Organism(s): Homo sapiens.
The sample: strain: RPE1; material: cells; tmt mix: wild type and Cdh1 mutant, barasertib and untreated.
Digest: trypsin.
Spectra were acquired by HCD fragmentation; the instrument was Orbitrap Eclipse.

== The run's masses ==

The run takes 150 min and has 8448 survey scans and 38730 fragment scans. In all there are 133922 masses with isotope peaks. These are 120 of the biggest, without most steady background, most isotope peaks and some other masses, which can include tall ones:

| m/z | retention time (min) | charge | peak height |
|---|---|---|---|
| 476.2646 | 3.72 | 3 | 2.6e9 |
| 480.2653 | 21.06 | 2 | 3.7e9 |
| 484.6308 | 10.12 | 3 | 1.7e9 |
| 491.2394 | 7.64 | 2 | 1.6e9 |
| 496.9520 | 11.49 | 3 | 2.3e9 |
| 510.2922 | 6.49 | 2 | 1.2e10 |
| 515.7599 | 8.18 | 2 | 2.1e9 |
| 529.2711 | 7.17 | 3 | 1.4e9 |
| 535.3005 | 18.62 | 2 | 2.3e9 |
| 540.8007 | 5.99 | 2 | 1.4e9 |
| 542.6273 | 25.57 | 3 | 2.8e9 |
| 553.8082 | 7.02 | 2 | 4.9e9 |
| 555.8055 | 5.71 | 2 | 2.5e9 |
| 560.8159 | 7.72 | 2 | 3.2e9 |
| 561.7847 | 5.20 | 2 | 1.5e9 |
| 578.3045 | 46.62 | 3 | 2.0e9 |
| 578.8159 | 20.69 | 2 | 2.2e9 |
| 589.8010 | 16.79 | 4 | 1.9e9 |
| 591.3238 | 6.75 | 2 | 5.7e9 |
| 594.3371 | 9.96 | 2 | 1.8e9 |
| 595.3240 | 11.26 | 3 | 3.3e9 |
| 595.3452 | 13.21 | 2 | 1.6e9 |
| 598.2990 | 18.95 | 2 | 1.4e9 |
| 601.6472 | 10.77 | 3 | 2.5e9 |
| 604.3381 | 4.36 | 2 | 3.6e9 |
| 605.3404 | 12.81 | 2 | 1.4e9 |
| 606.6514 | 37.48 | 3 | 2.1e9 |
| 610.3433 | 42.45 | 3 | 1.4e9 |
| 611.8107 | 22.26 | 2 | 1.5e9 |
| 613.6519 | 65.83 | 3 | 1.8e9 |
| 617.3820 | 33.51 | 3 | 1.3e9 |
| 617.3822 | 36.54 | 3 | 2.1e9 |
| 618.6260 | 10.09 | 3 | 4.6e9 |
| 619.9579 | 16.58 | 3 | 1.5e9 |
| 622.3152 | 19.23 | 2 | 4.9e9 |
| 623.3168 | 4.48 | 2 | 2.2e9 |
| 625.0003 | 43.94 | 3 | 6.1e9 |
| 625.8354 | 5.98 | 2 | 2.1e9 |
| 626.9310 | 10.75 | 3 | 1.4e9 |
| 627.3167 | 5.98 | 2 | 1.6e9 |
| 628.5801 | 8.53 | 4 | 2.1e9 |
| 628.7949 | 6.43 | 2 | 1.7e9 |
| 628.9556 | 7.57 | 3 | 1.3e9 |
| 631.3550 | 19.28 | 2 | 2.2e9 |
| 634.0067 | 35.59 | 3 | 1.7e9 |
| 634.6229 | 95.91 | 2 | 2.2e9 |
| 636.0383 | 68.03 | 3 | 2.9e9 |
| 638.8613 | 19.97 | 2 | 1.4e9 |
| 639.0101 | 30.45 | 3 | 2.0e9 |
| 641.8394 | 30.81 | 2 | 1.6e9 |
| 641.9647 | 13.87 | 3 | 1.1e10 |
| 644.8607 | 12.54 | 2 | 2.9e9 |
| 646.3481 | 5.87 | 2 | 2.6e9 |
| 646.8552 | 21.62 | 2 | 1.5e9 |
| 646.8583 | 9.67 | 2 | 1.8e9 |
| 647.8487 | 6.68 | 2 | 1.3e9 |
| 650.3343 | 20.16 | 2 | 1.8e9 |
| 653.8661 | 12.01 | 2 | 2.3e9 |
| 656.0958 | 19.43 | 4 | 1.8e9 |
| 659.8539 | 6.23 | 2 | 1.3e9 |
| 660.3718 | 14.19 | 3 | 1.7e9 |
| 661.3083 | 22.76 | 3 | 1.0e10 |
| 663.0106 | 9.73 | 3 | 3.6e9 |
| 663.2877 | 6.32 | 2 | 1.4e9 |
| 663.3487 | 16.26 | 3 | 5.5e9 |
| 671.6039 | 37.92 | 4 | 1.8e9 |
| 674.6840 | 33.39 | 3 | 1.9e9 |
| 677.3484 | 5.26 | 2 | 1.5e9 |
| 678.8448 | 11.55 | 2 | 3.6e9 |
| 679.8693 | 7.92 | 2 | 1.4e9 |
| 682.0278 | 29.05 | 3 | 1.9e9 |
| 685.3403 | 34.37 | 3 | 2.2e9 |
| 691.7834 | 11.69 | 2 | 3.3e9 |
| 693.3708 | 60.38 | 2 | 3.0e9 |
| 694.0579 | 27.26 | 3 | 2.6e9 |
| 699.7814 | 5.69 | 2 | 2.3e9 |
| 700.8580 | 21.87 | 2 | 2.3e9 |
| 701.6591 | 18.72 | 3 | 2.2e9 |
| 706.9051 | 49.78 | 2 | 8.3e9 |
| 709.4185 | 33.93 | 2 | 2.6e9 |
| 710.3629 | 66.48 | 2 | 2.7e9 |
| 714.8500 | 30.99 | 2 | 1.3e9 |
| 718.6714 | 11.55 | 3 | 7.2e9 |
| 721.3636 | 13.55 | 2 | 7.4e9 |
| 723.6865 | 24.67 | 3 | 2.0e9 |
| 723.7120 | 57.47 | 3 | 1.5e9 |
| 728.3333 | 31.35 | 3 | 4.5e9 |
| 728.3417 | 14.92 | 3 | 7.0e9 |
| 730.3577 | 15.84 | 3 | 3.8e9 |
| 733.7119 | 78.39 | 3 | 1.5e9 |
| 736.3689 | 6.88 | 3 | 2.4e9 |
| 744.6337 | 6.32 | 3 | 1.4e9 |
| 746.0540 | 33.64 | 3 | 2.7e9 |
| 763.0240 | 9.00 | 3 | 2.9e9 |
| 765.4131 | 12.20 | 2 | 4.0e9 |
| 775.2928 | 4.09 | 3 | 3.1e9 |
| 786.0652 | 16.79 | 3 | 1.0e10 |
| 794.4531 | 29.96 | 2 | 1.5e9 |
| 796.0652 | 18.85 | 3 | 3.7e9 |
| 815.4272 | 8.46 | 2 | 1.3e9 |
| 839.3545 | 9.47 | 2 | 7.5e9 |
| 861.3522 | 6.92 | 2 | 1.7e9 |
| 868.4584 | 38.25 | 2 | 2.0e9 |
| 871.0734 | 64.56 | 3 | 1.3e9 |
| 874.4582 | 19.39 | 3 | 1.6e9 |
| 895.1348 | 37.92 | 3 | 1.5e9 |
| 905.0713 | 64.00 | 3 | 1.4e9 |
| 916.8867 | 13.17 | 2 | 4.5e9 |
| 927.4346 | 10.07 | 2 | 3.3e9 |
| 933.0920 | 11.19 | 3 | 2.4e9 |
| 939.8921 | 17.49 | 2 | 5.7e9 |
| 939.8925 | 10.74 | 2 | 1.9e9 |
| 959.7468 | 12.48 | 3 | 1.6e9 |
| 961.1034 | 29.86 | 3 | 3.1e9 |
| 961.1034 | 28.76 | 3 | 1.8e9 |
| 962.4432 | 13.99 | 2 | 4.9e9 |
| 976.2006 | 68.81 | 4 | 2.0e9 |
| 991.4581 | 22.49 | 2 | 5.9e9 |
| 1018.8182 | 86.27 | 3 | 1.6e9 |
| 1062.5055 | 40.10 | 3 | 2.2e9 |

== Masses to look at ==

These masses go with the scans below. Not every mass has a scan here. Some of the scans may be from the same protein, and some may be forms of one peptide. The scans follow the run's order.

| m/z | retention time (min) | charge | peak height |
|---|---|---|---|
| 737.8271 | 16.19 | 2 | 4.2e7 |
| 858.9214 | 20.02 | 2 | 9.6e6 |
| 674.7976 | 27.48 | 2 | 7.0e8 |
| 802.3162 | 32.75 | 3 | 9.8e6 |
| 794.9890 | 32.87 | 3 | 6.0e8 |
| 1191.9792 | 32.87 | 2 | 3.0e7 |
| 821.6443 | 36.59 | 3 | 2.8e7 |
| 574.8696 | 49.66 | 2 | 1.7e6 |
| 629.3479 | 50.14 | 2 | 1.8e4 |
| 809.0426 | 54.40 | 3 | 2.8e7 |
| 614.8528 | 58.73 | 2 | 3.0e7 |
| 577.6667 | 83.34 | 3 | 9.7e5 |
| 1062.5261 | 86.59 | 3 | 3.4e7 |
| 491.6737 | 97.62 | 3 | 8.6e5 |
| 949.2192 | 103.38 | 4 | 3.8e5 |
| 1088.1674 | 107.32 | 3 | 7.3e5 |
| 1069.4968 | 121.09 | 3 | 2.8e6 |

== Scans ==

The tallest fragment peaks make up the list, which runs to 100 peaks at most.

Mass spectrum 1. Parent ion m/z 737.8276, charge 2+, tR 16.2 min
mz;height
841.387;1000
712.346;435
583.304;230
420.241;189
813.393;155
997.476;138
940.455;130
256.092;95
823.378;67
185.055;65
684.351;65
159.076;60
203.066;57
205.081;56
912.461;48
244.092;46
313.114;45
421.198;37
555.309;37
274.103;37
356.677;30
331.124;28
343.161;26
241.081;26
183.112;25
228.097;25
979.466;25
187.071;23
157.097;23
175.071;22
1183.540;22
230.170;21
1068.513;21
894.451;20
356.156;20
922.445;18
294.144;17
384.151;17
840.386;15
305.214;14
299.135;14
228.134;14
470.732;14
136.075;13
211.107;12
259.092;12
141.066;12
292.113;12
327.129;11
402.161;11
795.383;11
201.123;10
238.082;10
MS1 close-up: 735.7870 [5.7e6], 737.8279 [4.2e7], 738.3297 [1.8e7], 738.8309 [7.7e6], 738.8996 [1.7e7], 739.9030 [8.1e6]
Proposed peptides:
1. [TMTpro]-DYEEVGADSAD (99%)
Peak identities:
immonium Y: 136.075
internal SA-H2O: 141.066
internal VG: 157.097
internal SA: 159.076
internal DS-CO: 175.071
internal DS-H2O: 185.055
y2-H2O: 187.071
internal DS: 203.066
y2: 205.081
internal VGA: 228.134
internal EE-H2O: 241.081
internal GAD: 244.092
internal EE: 259.092
y3-H2O: 274.103
y3: 292.113
whole tag: 305.214
internal GADS: 331.124
internal VGAD: 343.161
b1: 420.241
a2: 555.309
b2: 583.304
a3: 684.351
b3: 712.346
a4: 813.393
b4-H2O: 823.378
b4: 841.387
a5: 912.461
b5-H2O: 922.445
b5: 940.455
b6-H2O: 979.466
b6: 997.476
b7: 1068.513
b8: 1183.540

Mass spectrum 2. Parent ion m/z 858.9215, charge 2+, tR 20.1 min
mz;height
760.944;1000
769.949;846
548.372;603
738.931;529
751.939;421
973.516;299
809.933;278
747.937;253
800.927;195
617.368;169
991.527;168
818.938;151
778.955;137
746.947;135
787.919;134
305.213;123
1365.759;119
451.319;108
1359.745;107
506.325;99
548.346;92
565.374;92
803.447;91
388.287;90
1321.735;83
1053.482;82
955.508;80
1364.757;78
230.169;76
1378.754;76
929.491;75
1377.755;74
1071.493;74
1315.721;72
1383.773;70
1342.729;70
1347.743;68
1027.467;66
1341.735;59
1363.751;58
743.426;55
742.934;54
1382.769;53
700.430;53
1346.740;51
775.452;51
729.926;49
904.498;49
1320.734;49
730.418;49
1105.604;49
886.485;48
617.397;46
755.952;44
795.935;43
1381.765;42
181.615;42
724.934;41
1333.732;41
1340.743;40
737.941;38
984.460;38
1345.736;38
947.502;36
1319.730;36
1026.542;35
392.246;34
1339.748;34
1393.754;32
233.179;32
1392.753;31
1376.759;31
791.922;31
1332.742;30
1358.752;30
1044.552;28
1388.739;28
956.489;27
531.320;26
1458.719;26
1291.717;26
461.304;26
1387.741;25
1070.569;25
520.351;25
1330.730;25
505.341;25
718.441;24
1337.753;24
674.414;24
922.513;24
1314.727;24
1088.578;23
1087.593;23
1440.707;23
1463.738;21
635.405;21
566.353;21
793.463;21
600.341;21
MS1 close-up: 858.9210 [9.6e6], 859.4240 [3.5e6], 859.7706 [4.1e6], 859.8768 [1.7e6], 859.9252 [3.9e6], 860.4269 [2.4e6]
Proposed peptides:
1. [TMTpro]-SRS[Phospho]WTS[Phospho]PK[TMTpro] (95%)
Peak identities:
whole tag: 305.213
b1: 392.246
y1: 451.319
a2: 520.351
b2-NH3: 531.320
b2: 548.346
y2: 548.372
b3-H3PO4: 617.368
y3-H3PO4: 617.397
y4-H3PO4: 718.441
b4-H3PO4: 803.447
precursor-H3PO4++: 809.933
b5-H3PO4: 904.498
b5-H2O: 984.460
b6-H3PO4: 1071.493

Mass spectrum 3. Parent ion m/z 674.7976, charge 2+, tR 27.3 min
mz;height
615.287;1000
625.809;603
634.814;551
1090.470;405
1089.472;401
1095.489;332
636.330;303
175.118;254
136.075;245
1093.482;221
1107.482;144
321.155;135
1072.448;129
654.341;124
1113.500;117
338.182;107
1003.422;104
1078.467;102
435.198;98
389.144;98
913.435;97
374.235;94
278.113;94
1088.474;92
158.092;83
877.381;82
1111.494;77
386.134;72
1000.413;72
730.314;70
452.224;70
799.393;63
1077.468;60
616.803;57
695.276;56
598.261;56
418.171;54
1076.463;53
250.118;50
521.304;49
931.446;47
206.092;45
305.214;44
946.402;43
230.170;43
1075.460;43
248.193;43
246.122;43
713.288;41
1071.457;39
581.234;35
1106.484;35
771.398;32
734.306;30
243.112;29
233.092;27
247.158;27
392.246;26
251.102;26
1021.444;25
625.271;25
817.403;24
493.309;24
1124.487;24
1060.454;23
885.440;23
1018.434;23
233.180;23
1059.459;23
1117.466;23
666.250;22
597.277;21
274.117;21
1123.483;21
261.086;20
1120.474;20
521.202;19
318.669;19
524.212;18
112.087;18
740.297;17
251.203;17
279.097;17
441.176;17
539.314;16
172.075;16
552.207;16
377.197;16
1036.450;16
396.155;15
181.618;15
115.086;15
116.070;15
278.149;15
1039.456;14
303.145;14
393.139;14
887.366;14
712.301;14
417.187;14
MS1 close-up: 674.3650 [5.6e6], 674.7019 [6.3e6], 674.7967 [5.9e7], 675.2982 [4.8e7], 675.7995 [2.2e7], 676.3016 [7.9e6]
Proposed peptides:
1. [TMTpro]-S[Phospho]FDYNYR (99%)
Peak identities:
immonium R-NH3: 112.087
immonium Y: 136.075
y1-NH3: 158.092
y1: 175.118
internal YN-CO: 250.118
internal DY-CO: 251.102
internal YN: 278.113
internal DY: 279.097
whole tag: 305.214
y2-NH3: 321.155
y2: 338.182
internal DYN: 393.139
y3-NH3: 435.198
internal YNY: 441.176
y3: 452.224
b2-H3PO4: 521.304
y4-H2O: 597.277
y4-NH3: 598.261
y4: 615.287
precursor-H3PO4++: 625.809
b3-H3PO4: 636.330
y5-H2O: 712.301
y5-NH3: 713.288
y5: 730.314
b3: 734.306
b4-H3PO4: 799.393
y6: 877.381
b5-H3PO4: 913.435

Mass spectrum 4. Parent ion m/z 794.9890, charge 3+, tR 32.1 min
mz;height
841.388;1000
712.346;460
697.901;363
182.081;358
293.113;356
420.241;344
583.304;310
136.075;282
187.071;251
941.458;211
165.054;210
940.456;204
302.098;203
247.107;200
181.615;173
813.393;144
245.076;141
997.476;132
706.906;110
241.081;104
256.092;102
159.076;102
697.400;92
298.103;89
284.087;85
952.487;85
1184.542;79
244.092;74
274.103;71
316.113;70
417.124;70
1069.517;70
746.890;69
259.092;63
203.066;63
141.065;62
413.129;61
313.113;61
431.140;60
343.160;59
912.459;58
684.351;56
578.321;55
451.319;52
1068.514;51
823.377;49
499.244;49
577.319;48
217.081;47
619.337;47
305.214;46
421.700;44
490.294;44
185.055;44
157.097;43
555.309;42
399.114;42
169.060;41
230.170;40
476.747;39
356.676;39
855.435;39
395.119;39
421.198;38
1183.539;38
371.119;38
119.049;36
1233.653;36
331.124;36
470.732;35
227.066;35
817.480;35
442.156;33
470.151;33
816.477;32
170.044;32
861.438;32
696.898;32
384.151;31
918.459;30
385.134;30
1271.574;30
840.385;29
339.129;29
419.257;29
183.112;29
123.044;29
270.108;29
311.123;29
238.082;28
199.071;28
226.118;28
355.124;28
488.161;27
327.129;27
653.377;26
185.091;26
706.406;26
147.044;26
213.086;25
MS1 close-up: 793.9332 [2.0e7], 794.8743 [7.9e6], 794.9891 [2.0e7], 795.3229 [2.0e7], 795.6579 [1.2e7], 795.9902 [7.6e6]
Compared with scan 1, the neutral mass is about 908.30 Da heavier. The peaks in common include scan 1's b1, b2, b3, b4, b5, b6, b7 and b8.
Proposed peptides:
1. [TMTpro]-DYEEVGADSADGEDEGEEY (99%)
Peak identities:
immonium Y: 136.075
internal SA-H2O: 141.065
internal VG: 157.097
internal SA: 159.076
y1: 182.081
internal DS-H2O: 185.055
internal AD: 187.071
internal DS: 203.066
internal ED-CO: 217.081
internal ED-H2O: 227.066
internal EE-H2O: 241.081
internal GAD: 244.092
internal ED: 245.076
internal ADS-H2O: 256.092
internal EE: 259.092
internal ADS: 274.103
internal DGE-H2O: 284.087
y2-H2O: 293.113
internal EGE-H2O: 298.103
internal DGE: 302.098
whole tag: 305.214
y2: 311.123
internal EGE: 316.113
internal GADS: 331.124
internal VGAD: 343.160
internal DGED: 417.124
b1: 420.241
internal GEDE: 431.140
a2: 555.309
b2: 583.304
a3: 684.351
b3: 712.346
a4: 813.393
b4-H2O: 823.377
b4: 841.388
a5: 912.459
b5: 940.456
b5 iso1: 941.458
b6: 997.476
b7: 1068.514
b8: 1183.539

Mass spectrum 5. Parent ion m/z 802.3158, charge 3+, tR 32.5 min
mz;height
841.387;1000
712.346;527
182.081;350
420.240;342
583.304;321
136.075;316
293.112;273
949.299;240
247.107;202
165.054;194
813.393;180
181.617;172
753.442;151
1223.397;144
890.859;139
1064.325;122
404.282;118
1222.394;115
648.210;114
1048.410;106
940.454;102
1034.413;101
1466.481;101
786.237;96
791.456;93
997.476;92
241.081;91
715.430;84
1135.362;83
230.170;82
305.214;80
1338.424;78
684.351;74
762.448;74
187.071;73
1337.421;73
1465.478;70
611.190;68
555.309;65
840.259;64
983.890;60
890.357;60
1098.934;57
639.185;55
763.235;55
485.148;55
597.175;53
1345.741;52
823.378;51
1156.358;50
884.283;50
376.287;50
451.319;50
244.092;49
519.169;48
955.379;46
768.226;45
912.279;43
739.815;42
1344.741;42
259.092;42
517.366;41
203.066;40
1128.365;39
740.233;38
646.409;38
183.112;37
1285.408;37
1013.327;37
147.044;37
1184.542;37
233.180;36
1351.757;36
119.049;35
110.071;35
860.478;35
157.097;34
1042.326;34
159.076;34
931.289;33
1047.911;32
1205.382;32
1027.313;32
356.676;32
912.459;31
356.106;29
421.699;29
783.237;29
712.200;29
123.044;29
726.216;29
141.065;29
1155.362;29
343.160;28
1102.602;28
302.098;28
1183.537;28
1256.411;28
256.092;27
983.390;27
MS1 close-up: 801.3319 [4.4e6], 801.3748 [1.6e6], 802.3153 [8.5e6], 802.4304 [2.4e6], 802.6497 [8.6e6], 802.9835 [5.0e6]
Proposed peptides: not identified

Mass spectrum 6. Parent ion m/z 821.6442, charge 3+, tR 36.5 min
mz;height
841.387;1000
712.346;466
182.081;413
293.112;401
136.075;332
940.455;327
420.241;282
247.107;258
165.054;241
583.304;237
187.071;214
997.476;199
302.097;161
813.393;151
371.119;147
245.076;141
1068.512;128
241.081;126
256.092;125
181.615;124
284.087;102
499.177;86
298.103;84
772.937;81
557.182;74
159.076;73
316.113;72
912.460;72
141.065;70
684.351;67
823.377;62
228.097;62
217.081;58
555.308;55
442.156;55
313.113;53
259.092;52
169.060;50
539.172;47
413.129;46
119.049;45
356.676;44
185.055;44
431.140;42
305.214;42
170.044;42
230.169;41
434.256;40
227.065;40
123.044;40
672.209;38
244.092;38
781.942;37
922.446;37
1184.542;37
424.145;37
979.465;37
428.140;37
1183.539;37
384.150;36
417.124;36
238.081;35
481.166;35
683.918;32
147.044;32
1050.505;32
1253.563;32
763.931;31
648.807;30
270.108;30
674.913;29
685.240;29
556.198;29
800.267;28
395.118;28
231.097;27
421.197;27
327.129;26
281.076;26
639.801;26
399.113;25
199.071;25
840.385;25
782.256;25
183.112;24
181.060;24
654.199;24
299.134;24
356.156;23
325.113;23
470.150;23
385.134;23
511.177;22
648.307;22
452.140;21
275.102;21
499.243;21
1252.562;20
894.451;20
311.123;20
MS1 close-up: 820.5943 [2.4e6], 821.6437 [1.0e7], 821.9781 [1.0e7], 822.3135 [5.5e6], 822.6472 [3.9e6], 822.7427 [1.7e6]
Compared with scan 4, the neutral mass is about 79.97 Da heavier. The peaks in common include that scan's b3, b4, b5, b6, b7, b8, y1 and y2.
Proposed peptides:
1. [TMTpro]-DYEEVGADS[Phospho]ADGEDEGEEY (99%)
Peak identities:
immonium Y: 136.075
internal AD-CO: 159.076
y1: 182.081
internal AD: 187.071
internal ED-CO: 217.081
internal ED-H2O: 227.065
internal EE-CO: 231.097
internal EE-H2O: 241.081
internal GAD: 244.092
internal ED: 245.076
internal EE: 259.092
internal DGE-H2O: 284.087
y2-H2O: 293.112
internal EGE-H2O: 298.103
internal DGE: 302.097
whole tag: 305.214
y2: 311.123
internal EGE: 316.113
internal DGED: 417.124
b1: 420.241
internal GEDE: 431.140
a2: 555.308
b2: 583.304
a3: 684.351
b3: 712.346
a4: 813.393
b4-H2O: 823.377
b4: 841.387
a5: 912.460
b5-H2O: 922.446
b5: 940.455
b6-H2O: 979.465
b6: 997.476
b7-H2O: 1050.505
b7: 1068.512
b8: 1183.539
b8 iso1: 1184.542
b9-H3PO4: 1252.562

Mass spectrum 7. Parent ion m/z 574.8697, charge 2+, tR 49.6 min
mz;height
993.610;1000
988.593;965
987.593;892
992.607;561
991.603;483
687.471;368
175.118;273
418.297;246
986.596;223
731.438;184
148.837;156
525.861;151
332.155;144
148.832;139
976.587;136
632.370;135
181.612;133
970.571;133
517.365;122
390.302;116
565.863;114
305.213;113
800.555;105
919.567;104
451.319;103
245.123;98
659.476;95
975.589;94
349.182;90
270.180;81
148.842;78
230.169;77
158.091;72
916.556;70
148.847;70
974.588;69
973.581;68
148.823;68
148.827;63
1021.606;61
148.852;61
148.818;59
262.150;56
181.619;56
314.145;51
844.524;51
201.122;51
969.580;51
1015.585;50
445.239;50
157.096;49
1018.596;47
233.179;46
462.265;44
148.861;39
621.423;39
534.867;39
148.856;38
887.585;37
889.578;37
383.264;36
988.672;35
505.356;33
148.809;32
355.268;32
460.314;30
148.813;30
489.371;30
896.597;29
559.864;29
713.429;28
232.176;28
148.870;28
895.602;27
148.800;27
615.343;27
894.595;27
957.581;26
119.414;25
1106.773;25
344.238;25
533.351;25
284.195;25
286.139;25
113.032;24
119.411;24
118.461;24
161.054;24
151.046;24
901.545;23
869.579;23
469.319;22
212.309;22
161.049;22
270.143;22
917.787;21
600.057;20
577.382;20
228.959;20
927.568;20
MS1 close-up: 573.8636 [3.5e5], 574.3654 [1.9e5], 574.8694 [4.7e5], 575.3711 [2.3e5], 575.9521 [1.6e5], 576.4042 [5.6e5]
Proposed peptides:
1. [TMTpro]-LVGIISSR (99%)
Peak identities:
y1-NH3: 158.091
y1: 175.118
y2-NH3: 245.123
y2: 262.150
internal VGI: 270.180
internal GII: 284.195
whole tag: 305.213
y3-NH3: 332.155
y3: 349.182
internal VGII: 383.264
a1: 390.302
b1: 418.297
y4-NH3: 445.239
y4: 462.265
a2: 489.371
b2: 517.365
precursor-H2O++: 565.863
y6-NH3: 615.343
y6: 632.370
a4: 659.476
b4: 687.471
y7-H2O: 713.429
y7: 731.438
b5: 800.555
b6-H2O: 869.579
b6: 887.585

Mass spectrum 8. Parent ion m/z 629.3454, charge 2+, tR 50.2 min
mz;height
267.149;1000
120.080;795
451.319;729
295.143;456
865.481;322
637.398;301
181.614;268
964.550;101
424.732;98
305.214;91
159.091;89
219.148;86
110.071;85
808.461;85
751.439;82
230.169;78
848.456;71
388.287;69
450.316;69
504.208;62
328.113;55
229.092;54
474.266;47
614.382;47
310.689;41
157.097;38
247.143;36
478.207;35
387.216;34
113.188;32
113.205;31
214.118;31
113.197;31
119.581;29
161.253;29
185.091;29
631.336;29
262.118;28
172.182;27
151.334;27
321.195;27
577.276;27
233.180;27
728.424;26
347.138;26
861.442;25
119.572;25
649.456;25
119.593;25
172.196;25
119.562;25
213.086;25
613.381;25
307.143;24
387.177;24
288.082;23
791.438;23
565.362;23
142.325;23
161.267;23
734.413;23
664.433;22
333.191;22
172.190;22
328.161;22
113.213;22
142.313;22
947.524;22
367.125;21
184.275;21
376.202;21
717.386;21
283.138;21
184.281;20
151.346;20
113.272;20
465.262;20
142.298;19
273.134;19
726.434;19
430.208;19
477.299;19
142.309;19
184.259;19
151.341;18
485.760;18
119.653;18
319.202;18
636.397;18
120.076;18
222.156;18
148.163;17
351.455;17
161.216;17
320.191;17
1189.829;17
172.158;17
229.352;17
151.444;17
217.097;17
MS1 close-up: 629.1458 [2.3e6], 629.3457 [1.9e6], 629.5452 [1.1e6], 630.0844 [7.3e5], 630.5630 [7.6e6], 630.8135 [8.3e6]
Proposed peptides: unknown

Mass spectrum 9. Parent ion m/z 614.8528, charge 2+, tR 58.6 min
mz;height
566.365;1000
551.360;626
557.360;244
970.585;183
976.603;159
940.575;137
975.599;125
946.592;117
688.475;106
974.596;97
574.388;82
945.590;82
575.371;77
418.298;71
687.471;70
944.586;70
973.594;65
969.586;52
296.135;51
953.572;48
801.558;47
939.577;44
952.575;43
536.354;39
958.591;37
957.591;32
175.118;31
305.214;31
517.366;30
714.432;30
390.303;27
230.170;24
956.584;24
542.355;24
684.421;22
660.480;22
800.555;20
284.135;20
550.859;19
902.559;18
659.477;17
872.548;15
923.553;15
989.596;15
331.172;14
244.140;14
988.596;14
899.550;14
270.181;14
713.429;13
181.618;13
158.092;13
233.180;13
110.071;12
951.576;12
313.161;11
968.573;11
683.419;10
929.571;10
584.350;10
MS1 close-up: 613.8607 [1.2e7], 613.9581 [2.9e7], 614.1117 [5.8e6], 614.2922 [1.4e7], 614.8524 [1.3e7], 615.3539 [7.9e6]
Against scan 7, this peptide measures about 79.97 Da heavier. Recurring here: that scan's b1, b2, b4, b5 and y1.
Proposed peptides:
1. [TMTpro]-LVGIISS[Phospho]R (70%)
2. [TMTpro]-LVGIIS[Phospho]SR (20%)
Too few site-determining ions to place the modification firmly.
Peak identities (top candidate):
y1-NH3: 158.092
y1: 175.118
y2-H3PO4: 244.140
whole tag: 305.214
y3-H3PO4: 331.172
a1: 390.303
b1: 418.298
b2: 517.366
b3: 574.388
a4: 659.477
b4: 687.471
y7-H3PO4: 713.429
b5: 800.555

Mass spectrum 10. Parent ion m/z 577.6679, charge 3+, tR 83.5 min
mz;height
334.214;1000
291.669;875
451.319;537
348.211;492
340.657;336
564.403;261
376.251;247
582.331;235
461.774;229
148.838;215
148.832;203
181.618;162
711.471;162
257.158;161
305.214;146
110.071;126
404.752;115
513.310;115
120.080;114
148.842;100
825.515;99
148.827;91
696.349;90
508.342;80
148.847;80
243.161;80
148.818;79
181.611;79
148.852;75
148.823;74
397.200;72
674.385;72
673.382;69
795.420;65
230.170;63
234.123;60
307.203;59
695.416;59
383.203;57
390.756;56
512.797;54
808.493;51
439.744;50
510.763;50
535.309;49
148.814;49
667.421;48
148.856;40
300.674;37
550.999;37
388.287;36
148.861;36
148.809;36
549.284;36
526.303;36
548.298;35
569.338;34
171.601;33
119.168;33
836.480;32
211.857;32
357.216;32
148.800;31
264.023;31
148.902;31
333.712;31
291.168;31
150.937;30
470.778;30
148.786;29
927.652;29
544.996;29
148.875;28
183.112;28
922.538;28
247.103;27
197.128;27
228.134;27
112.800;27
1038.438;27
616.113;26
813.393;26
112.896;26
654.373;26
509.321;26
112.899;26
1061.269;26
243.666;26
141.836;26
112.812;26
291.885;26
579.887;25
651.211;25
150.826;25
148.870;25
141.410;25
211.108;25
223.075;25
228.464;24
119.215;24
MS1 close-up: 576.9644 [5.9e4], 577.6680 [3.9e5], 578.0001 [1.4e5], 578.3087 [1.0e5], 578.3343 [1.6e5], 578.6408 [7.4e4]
Proposed peptides:
1. [TMTpro]-AHS[Phospho]ILNFLK[TMTpro] (99%)
Peak identities:
immonium H: 110.071
immonium F: 120.080
internal LN: 228.134
b2++: 257.158
b3-H3PO4++: 291.669
whole tag: 305.214
b3++: 340.657
b4-H3PO4++: 348.211
b1: 376.251
b4++: 397.200
b5-H3PO4++: 404.752
y1: 451.319
b6-H3PO4++: 461.774
b6++: 510.763
b2: 513.310
b7-H3PO4++: 535.309
y2: 564.403
b3-H3PO4: 582.331
b4-H3PO4: 695.416
y3: 711.471
b5-H3PO4: 808.493
y4: 825.515
b6-H3PO4: 922.538

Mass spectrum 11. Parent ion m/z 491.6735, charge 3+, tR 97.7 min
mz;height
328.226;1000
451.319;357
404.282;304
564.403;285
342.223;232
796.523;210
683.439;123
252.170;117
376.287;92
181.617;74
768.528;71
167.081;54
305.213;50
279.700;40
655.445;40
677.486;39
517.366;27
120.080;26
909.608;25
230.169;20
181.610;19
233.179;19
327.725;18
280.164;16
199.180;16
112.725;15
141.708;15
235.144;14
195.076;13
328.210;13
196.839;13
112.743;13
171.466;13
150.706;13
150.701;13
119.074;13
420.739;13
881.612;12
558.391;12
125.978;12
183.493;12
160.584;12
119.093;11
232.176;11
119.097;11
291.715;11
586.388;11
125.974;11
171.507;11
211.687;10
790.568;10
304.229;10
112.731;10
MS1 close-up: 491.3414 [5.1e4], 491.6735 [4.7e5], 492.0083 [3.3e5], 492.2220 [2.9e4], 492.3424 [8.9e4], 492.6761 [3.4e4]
Proposed peptides:
1. [TMTpro]-VLS[Dehydrated]PLIIK[TMTpro] (90%)
Peak identities:
internal S[Dehydrated]P: 167.081
internal LS[Dehydrated]P: 280.164
whole tag: 305.213
a1: 376.287
b1: 404.282
y1: 451.319
b2: 517.366
a3: 558.391
y2: 564.403
b3: 586.388
a4: 655.445
y3: 677.486
b4: 683.439
a5: 768.528
y4: 790.568
b5: 796.523
a6: 881.612
b6: 909.608

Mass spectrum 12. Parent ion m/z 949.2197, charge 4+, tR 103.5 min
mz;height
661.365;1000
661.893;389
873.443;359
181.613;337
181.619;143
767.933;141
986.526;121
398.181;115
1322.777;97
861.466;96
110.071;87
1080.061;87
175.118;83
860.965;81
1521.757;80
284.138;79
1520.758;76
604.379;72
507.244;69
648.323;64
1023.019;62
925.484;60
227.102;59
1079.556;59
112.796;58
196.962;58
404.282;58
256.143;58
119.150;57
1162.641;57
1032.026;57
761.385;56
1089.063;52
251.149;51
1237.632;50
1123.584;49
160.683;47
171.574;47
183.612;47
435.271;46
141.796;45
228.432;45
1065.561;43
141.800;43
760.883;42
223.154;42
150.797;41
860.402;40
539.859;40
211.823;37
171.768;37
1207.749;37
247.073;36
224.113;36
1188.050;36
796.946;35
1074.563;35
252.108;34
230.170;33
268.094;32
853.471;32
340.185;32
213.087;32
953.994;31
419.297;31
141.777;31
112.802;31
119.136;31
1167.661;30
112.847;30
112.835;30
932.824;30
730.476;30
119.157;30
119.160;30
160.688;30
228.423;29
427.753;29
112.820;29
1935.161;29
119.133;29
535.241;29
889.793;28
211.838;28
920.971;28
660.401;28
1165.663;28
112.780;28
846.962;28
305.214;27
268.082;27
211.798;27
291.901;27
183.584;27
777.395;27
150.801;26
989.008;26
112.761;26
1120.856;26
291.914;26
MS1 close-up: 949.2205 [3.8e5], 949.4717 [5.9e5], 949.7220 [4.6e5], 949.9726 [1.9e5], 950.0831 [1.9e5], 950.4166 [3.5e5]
Proposed peptides:
1. [TMTpro]-VK[TMTpro]LEEDPDGEEGSS[Phospho]IPWNHLPDPEIFR (60%)
2. [TMTpro]-VK[TMTpro]LEEDPDGEEGS[Phospho]SIPWNHLPDPEIFR (35%)
Too few site-determining ions to place the modification firmly.
Peak identities (top candidate):
immonium H: 110.071
y1: 175.118
internal DP: 213.087
internal HL-CO: 223.154
internal NH-CO: 224.113
internal PE: 227.102
internal HL: 251.149
internal NH: 252.108
internal PW-CO: 256.143
internal PW: 284.138
whole tag: 305.214
internal PEI: 340.185
internal PWN: 398.181
b1: 404.282
y3: 435.271
internal PWNH: 535.241
b4++: 539.859
b5++: 604.379
internal PWNHL: 648.323
y5: 661.365
b6++: 661.893
y12++: 760.883
y12++ iso1: 761.385
b8++: 767.933
b10++: 860.965
b10++ iso1: 861.466
y7: 873.443
b11++: 925.484
b12++: 953.994
y8: 986.526
b14-H3PO4++: 1032.026
y9: 1123.584
b5: 1207.749
y10: 1237.632
b6: 1322.777
y12: 1520.758
y12 iso1: 1521.757

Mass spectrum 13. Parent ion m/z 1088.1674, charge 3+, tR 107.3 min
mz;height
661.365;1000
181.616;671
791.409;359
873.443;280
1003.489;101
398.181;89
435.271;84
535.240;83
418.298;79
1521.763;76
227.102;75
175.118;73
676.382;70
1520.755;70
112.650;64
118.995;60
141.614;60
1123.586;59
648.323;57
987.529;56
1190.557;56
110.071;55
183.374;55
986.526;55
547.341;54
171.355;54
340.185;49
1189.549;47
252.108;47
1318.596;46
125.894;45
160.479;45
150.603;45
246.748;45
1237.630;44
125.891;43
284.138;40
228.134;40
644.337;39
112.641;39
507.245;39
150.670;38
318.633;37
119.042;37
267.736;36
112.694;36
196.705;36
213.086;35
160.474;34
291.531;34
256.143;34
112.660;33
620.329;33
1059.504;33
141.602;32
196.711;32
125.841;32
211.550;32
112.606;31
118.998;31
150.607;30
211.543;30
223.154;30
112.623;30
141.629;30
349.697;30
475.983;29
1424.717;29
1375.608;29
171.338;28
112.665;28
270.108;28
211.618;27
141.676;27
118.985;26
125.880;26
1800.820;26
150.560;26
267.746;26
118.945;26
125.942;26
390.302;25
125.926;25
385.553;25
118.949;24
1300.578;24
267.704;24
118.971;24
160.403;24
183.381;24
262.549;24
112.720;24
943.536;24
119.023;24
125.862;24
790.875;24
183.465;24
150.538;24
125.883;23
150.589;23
Proposed peptides:
1. [TMTpro]-LEEDPDGEEGSS[Phospho]IPWNHLPDPEIFR (65%)
2. [TMTpro]-LEEDPDGEEGS[Phospho]SIPWNHLPDPEIFR (35%)
Too few site-determining ions to place the modification firmly.
Peak identities (top candidate):
immonium H: 110.071
y1: 175.118
internal DP: 213.086
internal PE: 227.102
internal NH: 252.108
internal PW-CO: 256.143
internal PDG: 270.108
internal PW: 284.138
internal PEI: 340.185
a1: 390.302
internal PWN: 398.181
b1: 418.298
y3: 435.271
internal PWNH: 535.240
b2: 547.341
y5-NH3: 644.337
internal PWNHL: 648.323
y5: 661.365
b3: 676.382
b4: 791.409
y7: 873.443
y8: 986.526
y8 iso1: 987.529
b6: 1003.489
y9: 1123.586
b8: 1189.549
b8 iso1: 1190.557
y10: 1237.630
b9-H2O: 1300.578
b9: 1318.596
b10: 1375.608
y12: 1520.755
y12 iso1: 1521.763

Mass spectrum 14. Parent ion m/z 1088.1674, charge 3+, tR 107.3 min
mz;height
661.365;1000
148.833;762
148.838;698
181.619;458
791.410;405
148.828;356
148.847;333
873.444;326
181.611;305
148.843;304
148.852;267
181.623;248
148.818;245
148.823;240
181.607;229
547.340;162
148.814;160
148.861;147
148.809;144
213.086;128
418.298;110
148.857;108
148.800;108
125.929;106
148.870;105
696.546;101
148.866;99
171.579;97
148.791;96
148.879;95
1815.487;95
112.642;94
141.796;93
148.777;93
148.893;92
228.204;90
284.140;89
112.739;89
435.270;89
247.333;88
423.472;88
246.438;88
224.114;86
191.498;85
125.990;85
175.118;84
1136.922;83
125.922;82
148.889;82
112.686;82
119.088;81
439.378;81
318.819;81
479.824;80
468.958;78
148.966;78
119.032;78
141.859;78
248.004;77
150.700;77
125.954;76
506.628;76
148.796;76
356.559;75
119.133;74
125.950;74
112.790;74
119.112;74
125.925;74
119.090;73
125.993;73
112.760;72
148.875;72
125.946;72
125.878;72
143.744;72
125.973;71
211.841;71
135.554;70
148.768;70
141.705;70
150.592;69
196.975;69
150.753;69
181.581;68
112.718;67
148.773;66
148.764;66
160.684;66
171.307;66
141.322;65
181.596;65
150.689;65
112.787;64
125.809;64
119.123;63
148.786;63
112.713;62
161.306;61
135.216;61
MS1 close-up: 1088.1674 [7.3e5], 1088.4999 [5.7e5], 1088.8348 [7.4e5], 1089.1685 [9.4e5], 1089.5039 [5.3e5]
Proposed peptides:
1. [TMTpro]-LEEDPDGEEGSS[Phospho]IPWNHLPDPEIFR (45%)
2. [TMTpro]-LEEDPDGEEGS[Phospho]SIPWNHLPDPEIFR (45%)
Too few site-determining ions to place the modification firmly.
Peak identities (top candidate):
y1: 175.118
b1: 418.298
y3: 435.270
b2: 547.340
y5: 661.365
b4: 791.410
y7: 873.444

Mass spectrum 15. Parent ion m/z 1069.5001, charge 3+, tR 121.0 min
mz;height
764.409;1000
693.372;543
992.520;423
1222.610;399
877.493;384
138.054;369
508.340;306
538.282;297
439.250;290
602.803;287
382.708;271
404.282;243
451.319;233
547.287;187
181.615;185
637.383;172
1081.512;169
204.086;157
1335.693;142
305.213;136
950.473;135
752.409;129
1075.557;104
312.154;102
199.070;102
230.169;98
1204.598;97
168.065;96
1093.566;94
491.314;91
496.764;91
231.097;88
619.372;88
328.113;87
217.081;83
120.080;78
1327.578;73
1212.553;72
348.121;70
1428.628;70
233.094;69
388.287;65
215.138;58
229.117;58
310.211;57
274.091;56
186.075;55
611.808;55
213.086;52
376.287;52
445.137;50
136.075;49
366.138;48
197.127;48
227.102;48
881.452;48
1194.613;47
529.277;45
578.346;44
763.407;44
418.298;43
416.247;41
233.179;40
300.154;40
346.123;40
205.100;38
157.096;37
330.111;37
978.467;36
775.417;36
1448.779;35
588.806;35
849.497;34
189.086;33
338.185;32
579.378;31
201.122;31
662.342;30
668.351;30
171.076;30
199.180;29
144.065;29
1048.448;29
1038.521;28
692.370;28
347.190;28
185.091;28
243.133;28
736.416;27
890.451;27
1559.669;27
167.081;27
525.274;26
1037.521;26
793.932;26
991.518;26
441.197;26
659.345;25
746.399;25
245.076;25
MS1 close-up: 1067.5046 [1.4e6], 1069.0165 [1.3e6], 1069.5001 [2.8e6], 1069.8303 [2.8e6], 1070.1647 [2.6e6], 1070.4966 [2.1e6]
Proposed peptides:
1. [TMTpro]-VSSDALDTELLTMTDMMS[Phospho]EDEGK[TMTpro] (90%)
Peak identities:
internal DT-CO: 189.086
internal LT-H2O: 197.127
internal DT-H2O: 199.070
internal LD-CO: 201.122
internal TM-CO: 205.100
internal TE-H2O: 213.086
internal LT: 215.138
internal DT: 217.081
internal LD: 229.117
internal TE: 231.097
internal TM: 233.094
internal EL: 243.133
internal ED: 245.076
internal DAL: 300.154
whole tag: 305.213
internal DTE-H2O: 328.113
internal MTD-H2O: 330.111
internal DTE: 346.123
internal MTD: 348.121
a1: 376.287
b1: 404.282
y1: 451.319
b2: 491.314
y2: 508.340
b3: 578.346
y3-H2O: 619.372
y3: 637.383
b4: 693.372
a5: 736.416
b5-H2O: 746.399
y4: 752.409
b5: 764.409
a6: 849.497
b6: 877.493
y5: 881.452
y6-H3PO4: 950.473
b7: 992.520
y6: 1048.448
b8-H2O: 1075.557
y7-H3PO4: 1081.512
b8: 1093.566
a9: 1194.613
b9-H2O: 1204.598
y8-H3PO4: 1212.553
b9: 1222.610
y9-H3PO4: 1327.578
b10: 1335.693
y10-H3PO4: 1428.628
b11: 1448.779
y11-H3PO4: 1559.669

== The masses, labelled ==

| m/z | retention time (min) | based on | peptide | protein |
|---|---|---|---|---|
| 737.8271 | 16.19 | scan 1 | [TMTpro]-DYEEVGADSAD | TUBA1C |
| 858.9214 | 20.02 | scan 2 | [TMTpro]-SRS[Phospho]WTS[Phospho]PK[TMTpro] | SRSF10 |
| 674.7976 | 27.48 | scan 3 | [TMTpro]-S[Phospho]FDYNYR | SRSF10 |
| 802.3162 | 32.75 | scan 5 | no label | - |
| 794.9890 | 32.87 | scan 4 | [TMTpro]-DYEEVGADSADGEDEGEEY | TUBA1C |
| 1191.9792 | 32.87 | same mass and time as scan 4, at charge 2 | [TMTpro]-DYEEVGADSADGEDEGEEY | TUBA1C |
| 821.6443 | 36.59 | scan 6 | [TMTpro]-DYEEVGADS[Phospho]ADGEDEGEEY | TUBA1C |
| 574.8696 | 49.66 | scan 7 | [TMTpro]-LVGIISSR | IMPDH2 |
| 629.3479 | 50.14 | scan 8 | no label | - |
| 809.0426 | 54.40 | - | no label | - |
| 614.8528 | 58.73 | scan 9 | [TMTpro]-LVGIISS[Phospho]R (site uncertain) | IMPDH2 |
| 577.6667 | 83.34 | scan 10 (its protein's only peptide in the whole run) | [TMTpro]-AHS[Phospho]ILNFLK[TMTpro] | ERICH1 (rests on one peptide) |
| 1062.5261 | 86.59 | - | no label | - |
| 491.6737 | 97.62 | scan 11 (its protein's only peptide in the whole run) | [TMTpro]-VLS[Dehydrated]PLIIK[TMTpro] | RNF169 (rests on one peptide) |
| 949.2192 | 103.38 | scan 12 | [TMTpro]-VK[TMTpro]LEEDPDGEEGSS[Phospho]IPWNHLPDPEIFR (site uncertain) | ZNF24 |
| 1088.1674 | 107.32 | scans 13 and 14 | [TMTpro]-LEEDPDGEEGSS[Phospho]IPWNHLPDPEIFR (site uncertain) | ZNF24 |
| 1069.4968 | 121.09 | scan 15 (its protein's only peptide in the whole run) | [TMTpro]-VSSDALDTELLTMTDMMS[Phospho]EDEGK[TMTpro] | ZMYM2 (rests on one peptide) |

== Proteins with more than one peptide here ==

- Scans 1, 4 and 6: 2 peptides of Tubulin alpha-1C chain (TUBA1C, Q9BQE3). These scans cover residues 431-449 of its 449 residues.
- Scans 2 and 3: 2 peptides of Serine/arginine-rich splicing factor 10 (SRSF10, O75494). These scans cover residues 133-139 and 251-258 of its 262 residues.
- Scans 12, 13 and 14: 2 peptides of Zinc finger protein 24 (ZNF24, P17028). These scans cover residues 26-52 of its 368 residues.